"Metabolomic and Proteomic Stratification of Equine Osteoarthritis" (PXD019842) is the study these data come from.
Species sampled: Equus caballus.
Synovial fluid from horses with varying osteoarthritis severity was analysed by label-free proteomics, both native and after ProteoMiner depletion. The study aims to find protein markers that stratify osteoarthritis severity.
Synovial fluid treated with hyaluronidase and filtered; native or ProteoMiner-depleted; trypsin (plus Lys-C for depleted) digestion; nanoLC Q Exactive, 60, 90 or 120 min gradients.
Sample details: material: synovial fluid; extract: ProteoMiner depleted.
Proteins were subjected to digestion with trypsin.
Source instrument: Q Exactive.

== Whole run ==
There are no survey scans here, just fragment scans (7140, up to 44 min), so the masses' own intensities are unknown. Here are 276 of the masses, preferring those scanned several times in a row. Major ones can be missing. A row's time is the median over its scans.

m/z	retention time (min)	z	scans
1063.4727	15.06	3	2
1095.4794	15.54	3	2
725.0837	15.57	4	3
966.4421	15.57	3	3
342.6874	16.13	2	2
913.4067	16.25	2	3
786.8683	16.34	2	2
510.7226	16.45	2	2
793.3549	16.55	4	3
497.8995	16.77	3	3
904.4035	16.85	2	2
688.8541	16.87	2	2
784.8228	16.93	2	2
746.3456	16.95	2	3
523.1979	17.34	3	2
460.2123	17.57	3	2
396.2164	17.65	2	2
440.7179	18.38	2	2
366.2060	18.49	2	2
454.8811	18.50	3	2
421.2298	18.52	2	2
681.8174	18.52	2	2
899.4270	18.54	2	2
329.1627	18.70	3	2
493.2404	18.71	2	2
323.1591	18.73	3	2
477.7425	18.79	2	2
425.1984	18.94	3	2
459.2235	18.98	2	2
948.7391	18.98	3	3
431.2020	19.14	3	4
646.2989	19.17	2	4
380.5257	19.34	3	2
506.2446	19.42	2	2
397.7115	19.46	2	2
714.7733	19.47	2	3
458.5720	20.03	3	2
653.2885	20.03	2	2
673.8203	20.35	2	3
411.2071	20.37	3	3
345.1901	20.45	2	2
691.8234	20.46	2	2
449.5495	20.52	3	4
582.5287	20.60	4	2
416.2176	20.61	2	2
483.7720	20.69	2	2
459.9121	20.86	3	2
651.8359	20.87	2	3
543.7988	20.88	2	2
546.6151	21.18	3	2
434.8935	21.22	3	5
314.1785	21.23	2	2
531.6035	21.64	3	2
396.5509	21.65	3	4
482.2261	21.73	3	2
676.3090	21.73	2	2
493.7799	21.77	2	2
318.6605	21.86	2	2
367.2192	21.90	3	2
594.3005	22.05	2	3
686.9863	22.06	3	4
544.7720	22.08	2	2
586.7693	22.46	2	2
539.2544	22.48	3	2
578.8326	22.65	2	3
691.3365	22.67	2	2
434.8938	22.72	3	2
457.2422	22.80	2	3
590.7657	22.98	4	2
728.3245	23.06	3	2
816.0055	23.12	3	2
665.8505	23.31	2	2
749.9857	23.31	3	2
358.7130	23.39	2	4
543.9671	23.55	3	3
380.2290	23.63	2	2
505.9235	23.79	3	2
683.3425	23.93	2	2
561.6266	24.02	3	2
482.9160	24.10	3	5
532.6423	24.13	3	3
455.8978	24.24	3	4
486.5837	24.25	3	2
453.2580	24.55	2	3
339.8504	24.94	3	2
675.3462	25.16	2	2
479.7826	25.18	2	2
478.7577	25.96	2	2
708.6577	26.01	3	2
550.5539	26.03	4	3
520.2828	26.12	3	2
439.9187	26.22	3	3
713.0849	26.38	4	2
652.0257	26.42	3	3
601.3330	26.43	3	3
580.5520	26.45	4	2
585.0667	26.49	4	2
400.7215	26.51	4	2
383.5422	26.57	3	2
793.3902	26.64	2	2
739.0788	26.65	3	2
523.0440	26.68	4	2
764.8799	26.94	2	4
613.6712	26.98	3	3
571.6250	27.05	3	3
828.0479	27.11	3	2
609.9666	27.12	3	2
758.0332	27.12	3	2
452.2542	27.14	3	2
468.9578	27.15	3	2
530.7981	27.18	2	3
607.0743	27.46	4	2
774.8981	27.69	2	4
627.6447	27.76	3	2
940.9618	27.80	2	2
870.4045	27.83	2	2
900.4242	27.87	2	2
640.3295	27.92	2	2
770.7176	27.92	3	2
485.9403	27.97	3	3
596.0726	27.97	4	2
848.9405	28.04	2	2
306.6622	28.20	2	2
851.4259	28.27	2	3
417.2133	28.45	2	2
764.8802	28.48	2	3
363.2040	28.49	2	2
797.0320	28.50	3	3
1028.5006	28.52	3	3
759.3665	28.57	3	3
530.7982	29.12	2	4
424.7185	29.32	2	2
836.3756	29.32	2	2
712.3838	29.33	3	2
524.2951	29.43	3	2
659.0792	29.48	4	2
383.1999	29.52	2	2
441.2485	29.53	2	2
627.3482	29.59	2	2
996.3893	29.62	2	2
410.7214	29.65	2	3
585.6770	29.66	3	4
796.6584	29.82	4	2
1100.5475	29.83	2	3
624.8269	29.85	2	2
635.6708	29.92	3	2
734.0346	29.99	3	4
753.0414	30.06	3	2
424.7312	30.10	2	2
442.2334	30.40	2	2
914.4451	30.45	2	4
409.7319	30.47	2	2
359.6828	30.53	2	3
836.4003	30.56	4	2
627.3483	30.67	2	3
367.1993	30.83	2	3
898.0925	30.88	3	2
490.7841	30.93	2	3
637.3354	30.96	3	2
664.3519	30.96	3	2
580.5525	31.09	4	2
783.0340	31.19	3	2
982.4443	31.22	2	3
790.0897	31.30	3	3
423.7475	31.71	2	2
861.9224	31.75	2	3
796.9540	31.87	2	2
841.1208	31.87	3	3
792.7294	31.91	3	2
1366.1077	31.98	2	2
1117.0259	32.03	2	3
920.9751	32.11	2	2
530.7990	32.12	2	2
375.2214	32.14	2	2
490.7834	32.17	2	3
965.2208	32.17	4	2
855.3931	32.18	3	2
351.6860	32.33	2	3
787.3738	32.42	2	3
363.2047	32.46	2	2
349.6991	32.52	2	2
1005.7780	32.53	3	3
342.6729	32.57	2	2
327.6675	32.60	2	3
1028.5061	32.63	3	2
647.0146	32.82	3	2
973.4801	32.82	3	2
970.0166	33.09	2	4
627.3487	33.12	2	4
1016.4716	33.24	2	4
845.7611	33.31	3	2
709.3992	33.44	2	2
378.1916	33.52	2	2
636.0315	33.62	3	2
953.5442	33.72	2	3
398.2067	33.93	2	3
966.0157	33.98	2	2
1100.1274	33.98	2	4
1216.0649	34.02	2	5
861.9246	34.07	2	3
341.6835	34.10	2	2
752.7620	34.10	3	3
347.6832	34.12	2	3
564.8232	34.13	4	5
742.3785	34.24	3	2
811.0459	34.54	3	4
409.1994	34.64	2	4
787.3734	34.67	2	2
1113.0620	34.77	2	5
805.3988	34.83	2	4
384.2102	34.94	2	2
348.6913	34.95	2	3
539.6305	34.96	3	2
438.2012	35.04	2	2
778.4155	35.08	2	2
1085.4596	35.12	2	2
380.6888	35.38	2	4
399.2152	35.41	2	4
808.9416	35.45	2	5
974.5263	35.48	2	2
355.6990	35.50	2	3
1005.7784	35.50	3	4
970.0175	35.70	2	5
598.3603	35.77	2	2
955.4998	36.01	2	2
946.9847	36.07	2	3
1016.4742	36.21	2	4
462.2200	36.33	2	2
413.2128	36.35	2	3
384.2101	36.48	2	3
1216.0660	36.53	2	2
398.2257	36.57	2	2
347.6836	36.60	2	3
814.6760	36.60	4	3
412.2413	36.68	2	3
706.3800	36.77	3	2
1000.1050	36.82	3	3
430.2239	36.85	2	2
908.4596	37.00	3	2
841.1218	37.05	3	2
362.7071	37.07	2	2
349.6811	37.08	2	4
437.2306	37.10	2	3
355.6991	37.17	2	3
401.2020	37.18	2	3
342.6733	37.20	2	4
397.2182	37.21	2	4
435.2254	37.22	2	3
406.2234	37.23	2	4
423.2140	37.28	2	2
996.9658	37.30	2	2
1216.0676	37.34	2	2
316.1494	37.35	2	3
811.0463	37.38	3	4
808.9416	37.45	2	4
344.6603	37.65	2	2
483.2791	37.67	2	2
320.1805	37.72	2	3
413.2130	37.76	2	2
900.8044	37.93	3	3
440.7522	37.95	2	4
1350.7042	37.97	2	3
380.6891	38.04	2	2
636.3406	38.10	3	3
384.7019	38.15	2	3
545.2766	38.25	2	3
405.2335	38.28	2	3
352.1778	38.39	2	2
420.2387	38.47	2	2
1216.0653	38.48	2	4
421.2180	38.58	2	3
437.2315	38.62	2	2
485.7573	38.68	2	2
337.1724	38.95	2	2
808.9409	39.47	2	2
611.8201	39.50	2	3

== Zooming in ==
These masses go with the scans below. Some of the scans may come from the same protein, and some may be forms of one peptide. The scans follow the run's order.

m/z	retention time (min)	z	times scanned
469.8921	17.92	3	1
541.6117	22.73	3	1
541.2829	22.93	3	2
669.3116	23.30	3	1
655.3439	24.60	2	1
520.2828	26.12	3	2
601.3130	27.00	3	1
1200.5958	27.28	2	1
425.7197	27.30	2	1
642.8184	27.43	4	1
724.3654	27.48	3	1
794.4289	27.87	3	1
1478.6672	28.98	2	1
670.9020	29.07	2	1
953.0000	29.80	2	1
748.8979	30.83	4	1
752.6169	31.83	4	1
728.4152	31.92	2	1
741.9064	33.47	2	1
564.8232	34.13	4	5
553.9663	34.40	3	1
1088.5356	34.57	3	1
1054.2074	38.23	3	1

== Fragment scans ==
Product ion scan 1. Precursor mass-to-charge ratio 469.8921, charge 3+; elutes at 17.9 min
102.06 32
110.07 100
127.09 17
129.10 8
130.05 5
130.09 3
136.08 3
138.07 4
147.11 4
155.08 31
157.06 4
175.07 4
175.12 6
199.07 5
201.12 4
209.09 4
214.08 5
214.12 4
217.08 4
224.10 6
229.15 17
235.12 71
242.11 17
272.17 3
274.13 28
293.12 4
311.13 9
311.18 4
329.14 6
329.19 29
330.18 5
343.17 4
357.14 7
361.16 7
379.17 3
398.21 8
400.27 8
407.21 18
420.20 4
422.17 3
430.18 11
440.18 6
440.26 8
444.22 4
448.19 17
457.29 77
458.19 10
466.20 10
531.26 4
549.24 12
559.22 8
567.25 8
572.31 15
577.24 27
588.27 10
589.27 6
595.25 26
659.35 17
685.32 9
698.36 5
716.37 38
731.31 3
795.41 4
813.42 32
What each peak is:
102.06 → imm. E
110.07 → imm. H
127.09 → int(PG-CO)
129.10 → y1-H2O
130.09 → y1-NH3
147.11 → y1
155.08 → int(PG)
157.06 → int(SS-H2O)
175.07 → int(SS)
199.07 → int(SE-H2O)
217.08 → int(SE)
224.10 → int(PGS-H2O)
229.15 → y4++
235.12 → b2
242.11 → int(PGS)
274.13 → b3-H2O
311.18 → int(GPR)
329.14 → int(PGSS)
330.18 → y6++
357.14 → int(PGSD)
361.16 → b4-H2O
379.17 → b4
398.21 → y8-H2O++
400.27 → y3
407.21 → y8++
440.26 → y4-NH3
448.19 → b5-H2O
457.29 → y4
458.19 → int(PGSSE)
466.20 → b5
567.25 → a6
572.31 → y5
577.24 → b6-H2O
595.25 → b6
659.35 → y6
698.36 → y7-H2O
716.37 → y7
731.31 → b8-H2O
795.41 → y8-H2O
813.42 → y8
Call: HPGSSEPGSDGPRK
Confidence: 0.99

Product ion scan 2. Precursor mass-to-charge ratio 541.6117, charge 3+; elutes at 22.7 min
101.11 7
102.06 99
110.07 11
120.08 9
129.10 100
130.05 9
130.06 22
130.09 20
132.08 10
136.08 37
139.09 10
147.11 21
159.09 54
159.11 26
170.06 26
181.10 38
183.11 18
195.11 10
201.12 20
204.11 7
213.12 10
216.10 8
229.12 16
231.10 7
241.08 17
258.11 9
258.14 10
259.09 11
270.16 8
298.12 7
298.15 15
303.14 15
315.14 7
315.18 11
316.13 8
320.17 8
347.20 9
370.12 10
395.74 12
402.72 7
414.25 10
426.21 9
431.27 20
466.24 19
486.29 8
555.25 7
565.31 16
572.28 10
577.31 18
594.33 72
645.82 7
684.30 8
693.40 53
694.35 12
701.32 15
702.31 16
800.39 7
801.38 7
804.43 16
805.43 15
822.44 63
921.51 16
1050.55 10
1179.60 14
What each peak is:
101.11 → a1
102.06 → imm. E
129.10 → y1-H2O
130.09 → y1-NH3
136.08 → imm. Y
147.11 → y1
159.09 → imm. W
201.12 → int(EV-CO)
229.12 → int(EV)
231.10 → int(EE-CO)
241.08 → int(EE-H2O)
258.11 → int(QE)
258.14 → y2-NH3
259.09 → int(EE)
298.15 → b2-NH3
315.14 → int(WQ)
315.18 → b2
320.17 → int(YR)
347.20 → y5++
402.72 → y6-H2O++
414.25 → y3-NH3
426.21 → b3-NH3
431.27 → y3
555.25 → b4-NH3
572.28 → b4
577.31 → y4-NH3
594.33 → y4
645.82 → y10-NH3++
684.30 → b5-NH3
693.40 → y5
701.32 → b5
800.39 → b6
804.43 → y6-H2O
805.43 → y6-NH3
822.44 → y6
921.51 → y7
1050.55 → y8
1179.60 → y9
Call: KWQEEVEVYRQK at M+1
Confidence: 0.80
Close rivals: KWQ[Deamidated]EEVEVYRQK, 0.10

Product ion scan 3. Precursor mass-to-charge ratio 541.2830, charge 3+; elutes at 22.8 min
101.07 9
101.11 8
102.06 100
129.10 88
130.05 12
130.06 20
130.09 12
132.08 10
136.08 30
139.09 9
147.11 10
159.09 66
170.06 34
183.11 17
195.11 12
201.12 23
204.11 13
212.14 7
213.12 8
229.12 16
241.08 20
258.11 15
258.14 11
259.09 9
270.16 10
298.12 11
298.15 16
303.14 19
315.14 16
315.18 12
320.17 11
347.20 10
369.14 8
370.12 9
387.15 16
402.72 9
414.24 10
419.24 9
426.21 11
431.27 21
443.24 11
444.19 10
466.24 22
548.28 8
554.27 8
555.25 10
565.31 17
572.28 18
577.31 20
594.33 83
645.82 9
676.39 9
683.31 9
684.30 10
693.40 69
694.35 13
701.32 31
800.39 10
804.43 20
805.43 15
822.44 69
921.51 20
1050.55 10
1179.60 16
What each peak is:
101.07 → imm. Q
101.11 → a1
102.06 → imm. E
129.10 → y1-H2O
130.09 → y1-NH3
136.08 → imm. Y
147.11 → y1
159.09 → imm. W
201.12 → int(EV-CO)
229.12 → int(EV)
241.08 → int(EE-H2O)
258.11 → int(QE)
258.14 → y2-NH3
259.09 → int(EE)
298.15 → b2-NH3
315.14 → int(WQ)
315.18 → b2
320.17 → int(YR)
347.20 → y5++
369.14 → int(QEE-H2O)
387.15 → int(QEE)
402.72 → y6-H2O++
414.24 → y3-NH3
419.24 → int(VYR)
426.21 → b3-NH3
431.27 → y3
443.24 → b3
444.19 → int(WQE)
548.28 → int(EVYR)
554.27 → b4-H2O
555.25 → b4-NH3
572.28 → b4
577.31 → y4-NH3
594.33 → y4
645.82 → y10-NH3++
683.31 → b5-H2O
684.30 → b5-NH3
693.40 → y5
701.32 → b5
800.39 → b6
804.43 → y6-H2O
822.44 → y6
921.51 → y7
1050.55 → y8
1179.60 → y9
Call: KWQEEVEVYRQK
Confidence: 0.99

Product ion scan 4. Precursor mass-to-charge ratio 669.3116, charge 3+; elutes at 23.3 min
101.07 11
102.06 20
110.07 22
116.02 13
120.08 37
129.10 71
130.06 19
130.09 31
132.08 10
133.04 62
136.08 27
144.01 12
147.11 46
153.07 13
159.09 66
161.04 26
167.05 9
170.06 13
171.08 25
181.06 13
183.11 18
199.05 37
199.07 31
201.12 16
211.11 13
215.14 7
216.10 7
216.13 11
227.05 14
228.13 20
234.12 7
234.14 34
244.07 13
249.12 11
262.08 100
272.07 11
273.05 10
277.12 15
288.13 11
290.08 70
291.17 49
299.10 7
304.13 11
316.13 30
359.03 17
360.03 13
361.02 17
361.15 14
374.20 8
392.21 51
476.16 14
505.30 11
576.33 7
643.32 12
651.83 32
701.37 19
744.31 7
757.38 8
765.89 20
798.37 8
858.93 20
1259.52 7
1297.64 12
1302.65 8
What each peak is:
101.07 → imm. Q
102.06 → imm. E
129.10 → y1-H2O
130.09 → y1-NH3
133.04 → a1
147.11 → y1
159.09 → imm. W
215.14 → int(LT)
216.13 → y2-H2O
234.14 → y2
262.08 → a2
272.07 → b2-H2O
288.13 → int(EW-CO)
290.08 → b2
291.17 → y3
316.13 → int(EW)
374.20 → y4-H2O
392.21 → y4
476.16 → b3
505.30 → y5
576.33 → y6
643.32 → y12-NH3++
651.83 → y12++
701.37 → y13++
757.38 → y14-NH3++
765.89 → y14++
858.93 → y15++
1302.65 → y12
Call: C[Carbamidomethyl]EWEVPRGC[Carbamidomethyl]QQALTGSK
Confidence: 0.99

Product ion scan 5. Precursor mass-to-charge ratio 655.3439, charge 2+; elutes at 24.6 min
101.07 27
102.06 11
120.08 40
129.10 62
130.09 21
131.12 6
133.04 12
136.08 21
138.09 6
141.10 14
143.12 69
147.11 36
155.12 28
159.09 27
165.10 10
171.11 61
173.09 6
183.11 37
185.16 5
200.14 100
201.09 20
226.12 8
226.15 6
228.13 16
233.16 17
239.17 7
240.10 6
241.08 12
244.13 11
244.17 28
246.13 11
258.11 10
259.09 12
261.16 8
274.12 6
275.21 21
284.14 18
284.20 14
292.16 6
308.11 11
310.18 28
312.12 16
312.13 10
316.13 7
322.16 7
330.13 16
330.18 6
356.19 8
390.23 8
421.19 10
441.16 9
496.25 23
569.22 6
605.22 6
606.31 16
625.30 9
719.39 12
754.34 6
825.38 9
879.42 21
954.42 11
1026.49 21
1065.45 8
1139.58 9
What each peak is:
102.06 → imm. E
120.08 → imm. F
129.10 → y1-H2O
130.09 → y1-NH3
133.04 → imm. C(cam)
143.12 → a2
147.11 → y1
171.11 → b2
275.21 → y2
284.20 → b3
390.23 → y3
421.19 → int(LFC[Carbamidomethyl])
606.31 → y5
719.39 → y6
879.42 → y7
1026.49 → y8
1139.58 → y9
Call: AVLFC[Carbamidomethyl]LSEDKK
Confidence: 0.99
Probably co-isolated: NLQEAEEWYK (2+, m/z 655.31): b2 228.13, y2 310.18, b3 356.19, y3 496.25, y4 625.30, y5 754.34, y6 825.38, y7 954.42

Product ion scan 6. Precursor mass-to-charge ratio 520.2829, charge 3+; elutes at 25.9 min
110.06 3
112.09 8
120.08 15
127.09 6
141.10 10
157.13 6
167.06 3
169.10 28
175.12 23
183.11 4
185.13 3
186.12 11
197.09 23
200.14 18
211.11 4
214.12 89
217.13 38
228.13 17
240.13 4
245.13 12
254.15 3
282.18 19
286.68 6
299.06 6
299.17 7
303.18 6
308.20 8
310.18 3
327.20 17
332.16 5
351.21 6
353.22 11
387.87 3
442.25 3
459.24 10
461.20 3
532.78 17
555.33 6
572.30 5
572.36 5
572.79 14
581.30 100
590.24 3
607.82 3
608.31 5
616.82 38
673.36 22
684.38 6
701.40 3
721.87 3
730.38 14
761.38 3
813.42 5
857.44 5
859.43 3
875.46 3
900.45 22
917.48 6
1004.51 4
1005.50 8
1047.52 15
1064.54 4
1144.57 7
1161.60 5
What each peak is:
112.09 → imm. R-NH3
120.08 → imm. F
141.10 → int(AP-CO)
157.13 → int(LA-CO)
169.10 → int(AP)
175.12 → y1
185.13 → int(LA)
186.12 → a2
197.09 → b2-NH3
200.14 → int(NL-CO)
214.12 → b2
217.13 → int(PF-CO)
228.13 → int(NL)
245.13 → int(PF)
282.18 → int(LAP)
286.68 → y4++
299.17 → int(NLA)
303.18 → y2
310.18 → b3-NH3
327.20 → b3
332.16 → int(PFS)
351.21 → y5++
442.25 → y3-NH3
459.24 → y7++
461.20 → int(PFSE)
532.78 → y8++
555.33 → y4-NH3
572.30 → y9-H2O++
572.36 → y4
572.79 → y9-NH3++
581.30 → y9++
590.24 → int(PFSEE)
607.82 → y10-H2O++
608.31 → y10-NH3++
616.82 → y10++
673.36 → y11++
684.38 → y5-NH3
701.40 → y5
721.87 → y12-NH3++
730.38 → y12++
813.42 → y6-NH3
900.45 → y7-NH3
917.48 → y7
1047.52 → y8-NH3
1064.54 → y8
1144.57 → y9-NH3
1161.60 → y9
Call: VNLAPFSEELRQR
Confidence: 0.99

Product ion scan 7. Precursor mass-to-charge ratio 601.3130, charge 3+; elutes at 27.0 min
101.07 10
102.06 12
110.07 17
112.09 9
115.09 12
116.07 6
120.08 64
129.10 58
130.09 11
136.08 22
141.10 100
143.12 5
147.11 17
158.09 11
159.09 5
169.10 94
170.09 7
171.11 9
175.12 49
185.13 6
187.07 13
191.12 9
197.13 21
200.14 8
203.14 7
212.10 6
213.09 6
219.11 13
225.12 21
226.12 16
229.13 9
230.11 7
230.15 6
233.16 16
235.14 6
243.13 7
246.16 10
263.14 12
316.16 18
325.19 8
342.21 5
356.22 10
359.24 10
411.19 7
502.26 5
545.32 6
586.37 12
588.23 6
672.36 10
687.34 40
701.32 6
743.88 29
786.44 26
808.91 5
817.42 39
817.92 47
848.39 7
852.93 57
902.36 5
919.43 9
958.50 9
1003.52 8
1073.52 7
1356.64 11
What each peak is:
102.06 → imm. E
112.09 → imm. R-NH3
120.08 → imm. F
141.10 → a2
143.12 → int(IG-CO)
158.09 → y1-NH3
169.10 → b2
171.11 → int(IG)
175.12 → y1
185.13 → int(LA)
187.07 → int(DA)
191.12 → int(AF-CO)
219.11 → int(AF)
229.13 → y2-NH3
246.16 → y2
316.16 → b3
342.21 → y3-NH3
359.24 → y3
586.37 → y5
687.34 → y13++
743.88 → y14++
786.44 → y7
808.91 → y15-NH3++
817.42 → y15++
817.92 → y15++ iso1
852.93 → y16++
958.50 → y9
1073.52 → y10
1356.64 → y13-NH3
Call: PAFIGSRDGDAENLLAR
Confidence: 0.99

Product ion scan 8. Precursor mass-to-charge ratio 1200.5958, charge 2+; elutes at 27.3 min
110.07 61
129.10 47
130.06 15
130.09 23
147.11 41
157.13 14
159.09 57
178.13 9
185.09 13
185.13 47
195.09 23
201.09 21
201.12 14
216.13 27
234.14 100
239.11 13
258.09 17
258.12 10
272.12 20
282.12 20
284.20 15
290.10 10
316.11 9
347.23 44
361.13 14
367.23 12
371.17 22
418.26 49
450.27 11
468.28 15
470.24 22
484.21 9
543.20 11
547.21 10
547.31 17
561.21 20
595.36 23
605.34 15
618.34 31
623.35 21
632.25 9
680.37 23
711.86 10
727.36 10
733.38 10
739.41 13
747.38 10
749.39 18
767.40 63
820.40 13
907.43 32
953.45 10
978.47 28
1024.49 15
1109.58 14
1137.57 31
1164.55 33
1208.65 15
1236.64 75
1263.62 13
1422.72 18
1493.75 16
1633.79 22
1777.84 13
What each peak is:
110.07 → imm. H
129.10 → y1-H2O
130.09 → y1-NH3
147.11 → y1
157.13 → a2
159.09 → imm. W
185.09 → int(SP)
185.13 → b2
195.09 → int(HG)
201.09 → int(AE)
201.12 → int(VT)
216.13 → y2-H2O
234.14 → y2
239.11 → int(TH)
258.09 → int(PC[Carbamidomethyl])
258.12 → int(WA)
272.12 → int(AEA)
282.12 → int(HGS)
284.20 → b3
290.10 → int(SSD)
316.11 → int(DAE)
347.23 → y3
361.13 → int(ASSD)
367.23 → b4-H2O
371.17 → int(PC[Carbamidomethyl]L)
418.26 → y4
468.28 → b5-H2O
470.24 → int(PC[Carbamidomethyl]LV)
547.31 → y5
595.36 → a6
605.34 → b6-H2O
618.34 → y6
623.35 → b6
680.37 → b7
711.86 → b13++
727.36 → int(PC[Carbamidomethyl]LVWA)
733.38 → y7
739.41 → a8
747.38 → b14++
749.39 → b8-H2O
767.40 → b8
820.40 → y8
907.43 → y9
978.47 → y10
1024.49 → b10
1109.58 → a11
1137.57 → b11
1164.55 → y11
1208.65 → a12
1236.64 → b12
1263.62 → y12
1422.72 → b13
1493.75 → b14
1633.79 → y15
1777.84 → y17
Call: LAVTTHGSPC[Carbamidomethyl]LVWASSDAEALSK
Confidence: 0.99

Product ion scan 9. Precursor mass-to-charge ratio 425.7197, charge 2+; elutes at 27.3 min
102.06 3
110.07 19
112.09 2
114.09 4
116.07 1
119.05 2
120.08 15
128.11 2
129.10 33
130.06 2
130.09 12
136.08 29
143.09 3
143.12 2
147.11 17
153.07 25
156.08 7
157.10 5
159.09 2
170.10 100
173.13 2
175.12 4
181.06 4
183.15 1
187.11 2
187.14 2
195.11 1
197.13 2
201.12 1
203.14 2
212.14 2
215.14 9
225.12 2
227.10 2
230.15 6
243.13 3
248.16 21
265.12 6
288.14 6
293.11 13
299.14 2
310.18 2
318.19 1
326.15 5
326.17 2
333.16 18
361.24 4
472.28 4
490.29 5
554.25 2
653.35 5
What each peak is: nothing assigned
Call: unknown

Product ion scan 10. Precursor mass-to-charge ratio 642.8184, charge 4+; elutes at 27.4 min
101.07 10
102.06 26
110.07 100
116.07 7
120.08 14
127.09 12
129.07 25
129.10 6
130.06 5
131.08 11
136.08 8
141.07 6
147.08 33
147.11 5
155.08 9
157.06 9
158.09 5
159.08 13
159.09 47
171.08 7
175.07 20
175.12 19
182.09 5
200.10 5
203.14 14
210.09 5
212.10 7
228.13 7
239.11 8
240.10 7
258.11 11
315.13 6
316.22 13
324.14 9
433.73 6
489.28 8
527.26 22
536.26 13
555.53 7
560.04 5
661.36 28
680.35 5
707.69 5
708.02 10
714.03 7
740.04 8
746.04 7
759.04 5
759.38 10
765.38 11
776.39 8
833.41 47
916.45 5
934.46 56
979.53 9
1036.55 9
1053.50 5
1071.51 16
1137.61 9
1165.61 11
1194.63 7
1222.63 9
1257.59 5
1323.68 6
What each peak is:
101.07 → imm. Q
102.06 → imm. E
110.07 → imm. H
127.09 → int(GP-CO)
131.08 → int(TG-CO)
141.07 → int(TG-H2O)
147.08 → a2
155.08 → int(GP)
157.06 → b2-H2O
158.09 → y1-NH3
159.08 → int(TG)
159.09 → imm. W
175.07 → b2
175.12 → y1
212.10 → int(GPG)
228.13 → int(QV)
239.11 → int(HT)
258.11 → b3-H2O
315.13 → b4-H2O
324.14 → int(WH)
489.28 → y4
527.26 → y10-H2O++
536.26 → y10++
661.36 → y6
746.04 → y20+++
776.39 → y7
833.41 → y8
916.45 → y9-H2O
934.46 → y9
1053.50 → y10-H2O
1071.51 → y10
1257.59 → y11
Call: SSTGPGEQLRNALWHTGDTASQVR
Confidence: 0.90

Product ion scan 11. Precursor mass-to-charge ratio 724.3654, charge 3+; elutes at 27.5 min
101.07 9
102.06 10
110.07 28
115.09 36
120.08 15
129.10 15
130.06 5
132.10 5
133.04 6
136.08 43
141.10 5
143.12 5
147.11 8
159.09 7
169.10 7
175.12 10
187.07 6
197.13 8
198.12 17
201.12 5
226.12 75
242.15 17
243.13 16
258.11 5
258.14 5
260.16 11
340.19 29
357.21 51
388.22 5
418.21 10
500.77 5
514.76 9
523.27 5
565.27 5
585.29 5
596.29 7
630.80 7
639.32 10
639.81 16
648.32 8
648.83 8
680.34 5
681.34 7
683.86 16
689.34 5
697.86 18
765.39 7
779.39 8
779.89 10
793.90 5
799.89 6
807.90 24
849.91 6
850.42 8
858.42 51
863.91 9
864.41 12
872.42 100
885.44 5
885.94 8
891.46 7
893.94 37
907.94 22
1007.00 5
What each peak is:
101.07 → imm. Q
102.06 → imm. E
110.07 → imm. H
132.10 → y1
133.04 → a1
136.08 → imm. Y
141.10 → int(PA-CO)
169.10 → int(PA)
187.07 → int(GE)
198.12 → int(PQ-CO)
226.12 → int(PQ)
242.15 → y2-H2O
243.13 → y2-NH3
258.11 → int(GEA)
260.16 → y2
340.19 → y3-NH3
357.21 → y3
514.76 → b9-NH3++
523.27 → b9++
639.32 → b11-H2O++
639.81 → b11-NH3++
648.32 → b11++
648.83 → b11++ iso1
689.34 → b12-NH3++
697.86 → b12++
779.39 → b13++
779.89 → b13++ iso1
807.90 → b14++
863.91 → b15-NH3++
864.41 → b15-NH3++ iso1
872.42 → b15++
891.46 → b8-NH3
907.94 → b16++
Call: C[Carbamidomethyl]PGRRPAIHYSVYGEAPQI
Confidence: 0.99

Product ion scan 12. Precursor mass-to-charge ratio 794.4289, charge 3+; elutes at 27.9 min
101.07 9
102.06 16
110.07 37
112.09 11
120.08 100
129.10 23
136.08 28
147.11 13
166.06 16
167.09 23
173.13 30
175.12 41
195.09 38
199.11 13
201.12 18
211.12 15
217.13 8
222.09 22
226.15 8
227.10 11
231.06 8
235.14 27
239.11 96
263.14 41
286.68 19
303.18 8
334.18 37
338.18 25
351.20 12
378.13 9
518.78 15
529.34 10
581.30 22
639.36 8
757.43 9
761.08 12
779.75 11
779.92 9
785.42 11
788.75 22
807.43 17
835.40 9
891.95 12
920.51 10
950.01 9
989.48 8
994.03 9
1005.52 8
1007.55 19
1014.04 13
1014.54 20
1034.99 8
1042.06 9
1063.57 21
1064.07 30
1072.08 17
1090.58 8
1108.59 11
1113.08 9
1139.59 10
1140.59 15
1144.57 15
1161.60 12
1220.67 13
Relative to scan 6, this peptide measures about 822.44 Da heavier. Shared peaks include scan 6's y1, y2, y4++, y5++, y9 and y9++.
What each peak is:
101.07 → imm. Q
102.06 → imm. E
110.07 → imm. H
112.09 → imm. R-NH3
120.08 → imm. F
173.13 → int(SL-CO)
175.12 → y1
201.12 → int(SL)
211.12 → a2
239.11 → b2
286.68 → y4++
303.18 → y2
334.18 → b6++
338.18 → b3
351.20 → y5++
518.78 → b9++
581.30 → y9++
779.92 → y13++
788.75 → precursor-NH3+++
1014.04 → y17-NH3++
1014.54 → y17-NH3++ iso1
1063.57 → y18-NH3++
1064.07 → y18-NH3++ iso1
1072.08 → y18++
1144.57 → y9-NH3
1161.60 → y9
1220.67 → b11
Call: THVESLRVNLAPFSEELRQR
Confidence: 0.99

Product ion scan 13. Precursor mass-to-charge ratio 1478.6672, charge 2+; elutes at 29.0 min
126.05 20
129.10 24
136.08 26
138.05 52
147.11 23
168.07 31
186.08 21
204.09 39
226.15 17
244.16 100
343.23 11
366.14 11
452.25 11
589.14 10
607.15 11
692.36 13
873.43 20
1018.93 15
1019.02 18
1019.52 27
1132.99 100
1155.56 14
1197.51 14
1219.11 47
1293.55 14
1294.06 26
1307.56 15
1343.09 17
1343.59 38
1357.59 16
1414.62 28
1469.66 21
What each peak is:
129.10 → y1-H2O
136.08 → imm. Y
147.11 → y1
226.15 → y2-H2O
244.16 → y2
343.23 → y3
589.14 → b5-H2O
607.15 → b5
692.36 → y6
1018.93 → b17++
1019.02 → y17++
1019.52 → y17++ iso1
1132.99 → b19++
1197.51 → b20++
1219.11 → y21++
1307.56 → b22++
1469.66 → precursor-H2O++
Call: C[Pyro-carbamidomethyl]C[Carbamidomethyl]TDSLAERRPC[Carbamidomethyl]FSALELDEGYVPK
Confidence: 0.40

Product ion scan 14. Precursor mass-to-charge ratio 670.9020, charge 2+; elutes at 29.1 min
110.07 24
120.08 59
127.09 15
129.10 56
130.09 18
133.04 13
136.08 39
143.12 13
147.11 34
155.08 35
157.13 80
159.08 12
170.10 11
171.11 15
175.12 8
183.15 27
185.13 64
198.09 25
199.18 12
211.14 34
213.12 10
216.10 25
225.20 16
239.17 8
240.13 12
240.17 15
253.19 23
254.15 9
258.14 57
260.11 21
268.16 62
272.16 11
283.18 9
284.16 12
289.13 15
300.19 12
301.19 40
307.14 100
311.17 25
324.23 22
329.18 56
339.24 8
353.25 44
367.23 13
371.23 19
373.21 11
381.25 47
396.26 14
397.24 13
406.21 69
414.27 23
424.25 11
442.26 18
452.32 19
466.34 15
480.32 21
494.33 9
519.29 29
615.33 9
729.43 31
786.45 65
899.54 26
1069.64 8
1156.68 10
What each peak is:
129.10 → y1-H2O
130.09 → y1-NH3
133.04 → imm. C(cam)
147.11 → y1
157.13 → a2
185.13 → b2
198.09 → int(ASG-H2O)
216.10 → int(ASG)
240.13 → int(SGL-H2O)
254.15 → b3-H2O
258.14 → int(SGL)
268.16 → int(IGP)
272.16 → b3
289.13 → y2-H2O
301.19 → a4
307.14 → y2
311.17 → b4-H2O
324.23 → int(PLI)
329.18 → b4
371.23 → int(SGLI)
381.25 → int(LIGP)
406.21 → y3
414.27 → a5
424.25 → b5-H2O
442.26 → b5
519.29 → y4
729.43 → y6
786.45 → y7
899.54 → y8
1069.64 → y10
1156.68 → y11
Call: IASGLIGPLIVC[Carbamidomethyl]K
Confidence: 0.99

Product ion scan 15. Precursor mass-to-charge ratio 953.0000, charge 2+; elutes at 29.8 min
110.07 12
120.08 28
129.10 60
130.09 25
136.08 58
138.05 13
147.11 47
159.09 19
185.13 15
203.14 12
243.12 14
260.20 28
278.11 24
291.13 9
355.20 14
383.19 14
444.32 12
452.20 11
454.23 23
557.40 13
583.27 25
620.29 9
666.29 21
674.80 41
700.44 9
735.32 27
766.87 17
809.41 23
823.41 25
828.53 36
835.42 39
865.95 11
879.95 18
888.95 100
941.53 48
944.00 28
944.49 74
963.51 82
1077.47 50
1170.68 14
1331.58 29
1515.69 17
What each peak is:
129.10 → y1-H2O
130.09 → y1-NH3
136.08 → imm. Y
147.11 → y1
159.09 → imm. W
185.13 → int(IA)
260.20 → y2
278.11 → b2
444.32 → y4
557.40 → y5
620.29 → b4
666.29 → b10-NH3++
674.80 → b10++
735.32 → b5
766.87 → b12++
823.41 → b13++
828.53 → y7
879.95 → b14++
944.00 → precursor-H2O++
944.49 → precursor-NH3++
1077.47 → b8
1170.68 → y10
1331.58 → b10-NH3
1515.69 → b12-NH3
Call: YNWRDNLDRDIALLK
Confidence: 0.99

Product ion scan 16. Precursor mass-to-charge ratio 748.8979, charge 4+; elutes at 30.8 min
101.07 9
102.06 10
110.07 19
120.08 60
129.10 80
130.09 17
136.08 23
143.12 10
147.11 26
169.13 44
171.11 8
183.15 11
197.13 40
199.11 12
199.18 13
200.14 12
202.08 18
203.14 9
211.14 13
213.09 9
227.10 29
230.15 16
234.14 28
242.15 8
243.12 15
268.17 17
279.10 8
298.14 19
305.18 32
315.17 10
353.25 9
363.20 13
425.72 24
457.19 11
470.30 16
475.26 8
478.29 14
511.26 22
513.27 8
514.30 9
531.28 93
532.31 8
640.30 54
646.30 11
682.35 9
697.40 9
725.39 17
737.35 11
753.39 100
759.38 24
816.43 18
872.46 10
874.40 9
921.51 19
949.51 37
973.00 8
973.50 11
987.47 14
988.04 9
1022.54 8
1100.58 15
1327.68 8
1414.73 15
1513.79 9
What each peak is:
102.06 → imm. E
129.10 → y1-H2O
130.09 → y1-NH3
136.08 → imm. Y
147.11 → y1
169.13 → int(PV-CO)
183.15 → int(LP-CO)
197.13 → int(PV)
199.11 → int(PE-CO)
202.08 → int(SN)
211.14 → int(LP)
213.09 → int(DP)
227.10 → int(PE)
234.14 → y2
298.14 → int(PEA)
305.18 → y3
315.17 → int(SNL)
425.72 → b8++
475.26 → b9++
511.26 → b5
513.27 → y5-H2O
531.28 → y5
640.30 → b6
646.30 → y6
682.35 → int(PRADEL)
725.39 → a7
753.39 → b7
759.38 → y7
872.46 → y15++
921.51 → b17-H2O++
949.51 → b9
973.00 → y17++
973.50 → y17++ iso1
1022.54 → y18++
1414.73 → b26-H2O++
Call: APRADELPVVSNLILDRNPYLDPEASK
Confidence: 0.99

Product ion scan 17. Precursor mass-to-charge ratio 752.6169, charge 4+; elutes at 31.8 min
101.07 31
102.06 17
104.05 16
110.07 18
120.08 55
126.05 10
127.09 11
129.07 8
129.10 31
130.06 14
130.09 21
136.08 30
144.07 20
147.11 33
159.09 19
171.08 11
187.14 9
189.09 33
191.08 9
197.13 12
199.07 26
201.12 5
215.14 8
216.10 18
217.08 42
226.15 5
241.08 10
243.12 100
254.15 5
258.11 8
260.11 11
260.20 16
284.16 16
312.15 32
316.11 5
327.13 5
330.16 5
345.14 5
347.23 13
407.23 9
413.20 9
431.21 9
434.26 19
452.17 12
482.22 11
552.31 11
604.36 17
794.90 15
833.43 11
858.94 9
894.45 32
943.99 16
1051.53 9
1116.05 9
What each peak is:
101.07 → imm. Q
102.06 → imm. E
104.05 → imm. M
129.10 → y1-H2O
130.09 → y1-NH3
147.11 → y1
159.09 → imm. W
187.14 → int(TL-CO)
189.09 → a2
197.13 → int(TL-H2O)
199.07 → b2-H2O
201.12 → int(LS)
215.14 → int(TL)
216.10 → int(SQ)
217.08 → b2
258.11 → int(QE)
260.11 → int(MQ)
260.20 → y2
312.15 → b3-H2O
327.13 → int(QES-H2O)
330.16 → b3
345.14 → int(QES)
347.23 → y3
413.20 → b4-H2O
431.21 → b4
434.26 → y4
604.36 → y6
794.90 → y14++
833.43 → y8
858.94 → y15++
894.45 → y16++
943.99 → y17++
1051.53 → y19++
1116.05 → y20++
Call: DTLTSMQESQVAQQARDWVNDGLSSLK
Confidence: 0.99

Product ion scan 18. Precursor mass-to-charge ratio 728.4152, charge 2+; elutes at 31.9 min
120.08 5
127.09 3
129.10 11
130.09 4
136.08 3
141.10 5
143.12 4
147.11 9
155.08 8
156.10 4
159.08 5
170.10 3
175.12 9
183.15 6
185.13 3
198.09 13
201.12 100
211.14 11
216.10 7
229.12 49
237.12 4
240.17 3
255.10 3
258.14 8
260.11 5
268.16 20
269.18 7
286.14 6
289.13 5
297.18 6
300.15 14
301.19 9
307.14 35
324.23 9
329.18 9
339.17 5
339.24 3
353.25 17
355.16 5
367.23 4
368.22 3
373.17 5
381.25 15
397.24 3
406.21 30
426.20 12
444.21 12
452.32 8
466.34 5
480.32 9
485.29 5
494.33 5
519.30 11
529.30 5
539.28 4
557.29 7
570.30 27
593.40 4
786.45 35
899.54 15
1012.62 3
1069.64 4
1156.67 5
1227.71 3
Relative to scan 14, the neutral mass is about 115.03 Da heavier. Shared peaks include that scan's y1, y2, y3, y4, y7, y8, y10 and y11. Shifted by that mass: that scan's b2 to 300.15 (b3 here), b4 to 444.21 (b5 here), b5 to 557.29 (b6 here).
What each peak is:
127.09 → int(GP-CO)
129.10 → y1-H2O
130.09 → y1-NH3
147.11 → y1
155.08 → int(GP)
159.08 → int(AS)
183.15 → int(PL-CO)
185.13 → int(IA)
198.09 → int(ASG-H2O)
201.12 → a2
211.14 → int(PL)
216.10 → int(ASG)
229.12 → b2
258.14 → int(SGL)
260.11 → int(VC[Carbamidomethyl])
268.16 → int(IGP)
289.13 → y2-H2O
300.15 → b3
307.14 → y2
324.23 → int(PLI)
329.18 → int(IASG)
381.25 → int(LIGP)
406.21 → y3
426.20 → b5-H2O
444.21 → b5
519.30 → y4
529.30 → a6
539.28 → b6-H2O
557.29 → b6
786.45 → y7
899.54 → y8
1012.62 → y9
1069.64 → y10
1156.67 → y11
1227.71 → y12
Call: DIASGLIGPLIVC[Carbamidomethyl]K
Confidence: 0.99

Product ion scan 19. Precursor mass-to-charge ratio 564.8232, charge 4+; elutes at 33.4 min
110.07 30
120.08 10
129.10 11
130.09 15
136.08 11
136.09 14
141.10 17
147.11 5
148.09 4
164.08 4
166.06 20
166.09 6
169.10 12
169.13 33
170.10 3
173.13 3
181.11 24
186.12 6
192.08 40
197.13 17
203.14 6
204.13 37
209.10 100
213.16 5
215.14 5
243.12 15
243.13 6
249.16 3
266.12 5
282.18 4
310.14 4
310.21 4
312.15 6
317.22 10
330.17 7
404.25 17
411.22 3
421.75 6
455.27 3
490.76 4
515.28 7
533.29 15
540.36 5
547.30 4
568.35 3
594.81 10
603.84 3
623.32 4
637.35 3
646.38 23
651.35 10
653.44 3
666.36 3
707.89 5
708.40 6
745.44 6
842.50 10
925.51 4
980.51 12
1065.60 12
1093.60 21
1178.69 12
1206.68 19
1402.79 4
What each peak is: nothing assigned
Call: no confident match

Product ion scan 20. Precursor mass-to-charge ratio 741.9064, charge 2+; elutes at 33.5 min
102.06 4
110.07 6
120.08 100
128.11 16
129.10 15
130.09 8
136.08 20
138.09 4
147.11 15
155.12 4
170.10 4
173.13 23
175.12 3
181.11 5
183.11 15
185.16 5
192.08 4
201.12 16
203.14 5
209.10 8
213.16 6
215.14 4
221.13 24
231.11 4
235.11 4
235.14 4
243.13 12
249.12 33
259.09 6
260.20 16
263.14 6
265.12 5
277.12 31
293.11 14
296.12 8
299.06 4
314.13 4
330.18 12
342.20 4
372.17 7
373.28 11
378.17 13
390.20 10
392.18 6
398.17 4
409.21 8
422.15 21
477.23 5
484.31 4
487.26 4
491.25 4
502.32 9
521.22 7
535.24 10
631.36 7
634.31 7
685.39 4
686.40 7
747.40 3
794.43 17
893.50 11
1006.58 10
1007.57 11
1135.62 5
What each peak is:
102.06 → imm. E
120.08 → imm. F
129.10 → y1-H2O
130.09 → y1-NH3
136.08 → imm. Y
147.11 → y1
173.13 → a2
183.11 → b2-H2O
185.16 → int(LV-CO)
201.12 → b2
213.16 → int(LV)
215.14 → int(EL-CO)
221.13 → int(TF-CO)
231.11 → int(TF-H2O)
235.14 → int(VY-CO)
243.13 → int(EL)
249.12 → int(TF)
259.09 → int(EE)
260.20 → y2
263.14 → int(VY)
265.12 → int(YE-CO)
277.12 → int(FE)
293.11 → int(YE)
330.18 → b3-H2O
342.20 → int(ELV)
372.17 → int(EEL)
373.28 → y3
378.17 → int(TFE)
390.20 → int(FEL)
392.18 → int(VYE)
422.15 → int(YEE)
477.23 → b4
484.31 → y4-H2O
491.25 → int(TFEL)
502.32 → y4
521.22 → int(VYEE)
535.24 → int(YEEL)
631.36 → y5
794.43 → y6
893.50 → y7
1006.58 → y8
1007.57 → y8 iso1
1135.62 → y9
Call: VTFELVYEELLK
Confidence: 0.99

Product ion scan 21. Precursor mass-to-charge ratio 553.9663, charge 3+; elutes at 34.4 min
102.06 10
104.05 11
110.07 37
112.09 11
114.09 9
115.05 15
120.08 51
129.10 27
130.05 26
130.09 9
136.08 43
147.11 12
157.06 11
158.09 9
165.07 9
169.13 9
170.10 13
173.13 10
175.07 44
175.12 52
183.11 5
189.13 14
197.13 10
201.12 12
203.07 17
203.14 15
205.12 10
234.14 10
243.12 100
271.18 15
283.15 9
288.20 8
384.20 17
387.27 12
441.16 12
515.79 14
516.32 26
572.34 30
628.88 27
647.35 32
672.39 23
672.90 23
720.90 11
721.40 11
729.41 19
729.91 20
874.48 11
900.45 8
What each peak is:
102.06 → imm. E
104.05 → imm. M
112.09 → imm. R-NH3
158.09 → y1-NH3
175.07 → a2
175.12 → y1
203.07 → b2
271.18 → y2-NH3
288.20 → y2
387.27 → y3
515.79 → y8++
516.32 → y4
572.34 → y9++
628.88 → y10++
647.35 → y5
672.39 → y11++
672.90 → y11++ iso1
720.90 → y12-NH3++
721.40 → y12-NH3++ iso1
729.41 → y12++
729.91 → y12++ iso1
874.48 → y7
900.45 → b8
Call: DSNSLIRNIMEVLR
Confidence: 0.99

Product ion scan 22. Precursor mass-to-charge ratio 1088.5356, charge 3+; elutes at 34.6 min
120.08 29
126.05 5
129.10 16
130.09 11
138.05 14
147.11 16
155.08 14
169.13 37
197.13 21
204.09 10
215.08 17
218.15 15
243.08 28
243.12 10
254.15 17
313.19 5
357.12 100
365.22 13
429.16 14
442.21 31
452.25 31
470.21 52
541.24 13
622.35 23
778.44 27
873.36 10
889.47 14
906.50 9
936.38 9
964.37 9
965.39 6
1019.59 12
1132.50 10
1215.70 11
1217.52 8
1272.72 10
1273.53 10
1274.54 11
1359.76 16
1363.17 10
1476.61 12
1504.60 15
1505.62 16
What each peak is:
120.08 → imm. F
129.10 → y1-H2O
130.09 → y1-NH3
147.11 → y1
155.08 → int(PG)
169.13 → int(PV-CO)
197.13 → int(PV)
215.08 → a2
218.15 → y2
243.08 → b2
254.15 → int(PVG)
357.12 → b3
365.22 → y3
442.21 → a4
452.25 → y4
470.21 → b4
541.24 → b5
622.35 → y6
778.44 → y8
889.47 → y9-NH3
906.50 → y9
1019.59 → y10
1215.70 → y12
1272.72 → y13
1273.53 → b11
1274.54 → b11 iso1
1359.76 → y14
1476.61 → a13
1504.60 → b13
1505.62 → b13 iso1
Call: C[Pyro-carbamidomethyl]VNLAPGFRC[Carbamidomethyl]DAC[Carbamidomethyl]PVGFSGPVLQGVGISFAK
Confidence: 0.75

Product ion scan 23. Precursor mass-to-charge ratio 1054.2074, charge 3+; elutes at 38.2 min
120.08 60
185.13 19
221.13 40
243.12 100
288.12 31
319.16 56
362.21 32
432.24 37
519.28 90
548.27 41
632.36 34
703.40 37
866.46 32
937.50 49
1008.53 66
What each peak is:
120.08 → imm. F
185.13 → int(LA)
288.12 → b3
319.16 → y3
362.21 → int(TFL)
432.24 → y4
519.28 → y5
548.27 → b5
632.36 → y6
703.40 → y7
866.46 → y8
937.50 → y9
1008.53 → y10
Call: ADTFLLENTASTQNTFTLAIAAYALSLGDK
Confidence: 0.90

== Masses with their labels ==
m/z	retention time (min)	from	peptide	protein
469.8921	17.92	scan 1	HPGSSEPGSDGPRK	FGA
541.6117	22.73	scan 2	KWQEEVEVYRQK at M+1 (uncertain)	APOA1
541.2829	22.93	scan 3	KWQEEVEVYRQK	APOA1
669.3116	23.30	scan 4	C[Carbamidomethyl]EWEVPRGC[Carbamidomethyl]QQALTGSK	Sushi domain-containing protein (F6YWC0)
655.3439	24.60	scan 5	AVLFC[Carbamidomethyl]LSEDKK	CFL1
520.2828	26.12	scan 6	VNLAPFSEELRQR	APOA1
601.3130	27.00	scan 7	PAFIGSRDGDAENLLAR	DKK3
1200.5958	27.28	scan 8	LAVTTHGSPC[Carbamidomethyl]LVWASSDAEALSK	Prothrombin (F7BFJ1)
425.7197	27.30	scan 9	no label	-
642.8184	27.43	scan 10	SSTGPGEQLRNALWHTGDTASQVR	COMP
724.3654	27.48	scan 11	C[Carbamidomethyl]PGRRPAIHYSVYGEAPQI	SMB domain-containing protein (F6VTD3)
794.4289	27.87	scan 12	THVESLRVNLAPFSEELRQR	APOA1
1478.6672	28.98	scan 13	C[Pyro-carbamidomethyl]C[Carbamidomethyl]TDSLAERRPC[Carbamidomethyl]FSALELDEGYVPK (only a guess)	ALB, if the peptide is right
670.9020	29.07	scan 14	IASGLIGPLIVC[Carbamidomethyl]K	Ceruloplasmin (F6PQ46)
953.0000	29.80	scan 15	YNWRDNLDRDIALLK	Prothrombin (F7BFJ1)
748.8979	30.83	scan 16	APRADELPVVSNLILDRNPYLDPEASK	CD14
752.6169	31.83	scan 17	DTLTSMQESQVAQQARDWVNDGLSSLK	APOC3
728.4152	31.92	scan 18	DIASGLIGPLIVC[Carbamidomethyl]K	Ceruloplasmin (F6PQ46)
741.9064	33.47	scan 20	VTFELVYEELLK	ITIH4
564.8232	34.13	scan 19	no label	-
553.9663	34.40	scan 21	DSNSLIRNIMEVLR	FGA
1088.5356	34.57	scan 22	C[Pyro-carbamidomethyl]VNLAPGFRC[Carbamidomethyl]DAC[Carbamidomethyl]PVGFSGPVLQGVGISFAK (uncertain)	THBS4, if the peptide is right
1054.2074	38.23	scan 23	ADTFLLENTASTQNTFTLAIAAYALSLGDK	Complement C5 (A0A9L0RMF3)

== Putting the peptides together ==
- Scans 1 and 21: 2 peptides of Fibrinogen alpha chain (FGA, A0A3Q2HTG2). These scans cover residues 98-111 and 412-425 of its 733 residues.
- Scans 2, 3, 6 and 12: 3 peptides of Apolipoprotein A-I (APOA1, A0A9L0RR06). These scans cover residues 130-141 and 162-181 of its 251 residues.
- Scans 8 and 15: 2 peptides of Prothrombin (F2, F7BFJ1). These scans cover residues 225-247 and 453-467 of its 622 residues.
- Scans 14 and 18: 2 peptides of Ceruloplasmin (CP, F6PQ46). These scans cover residues 187-200 of its 1066 residues.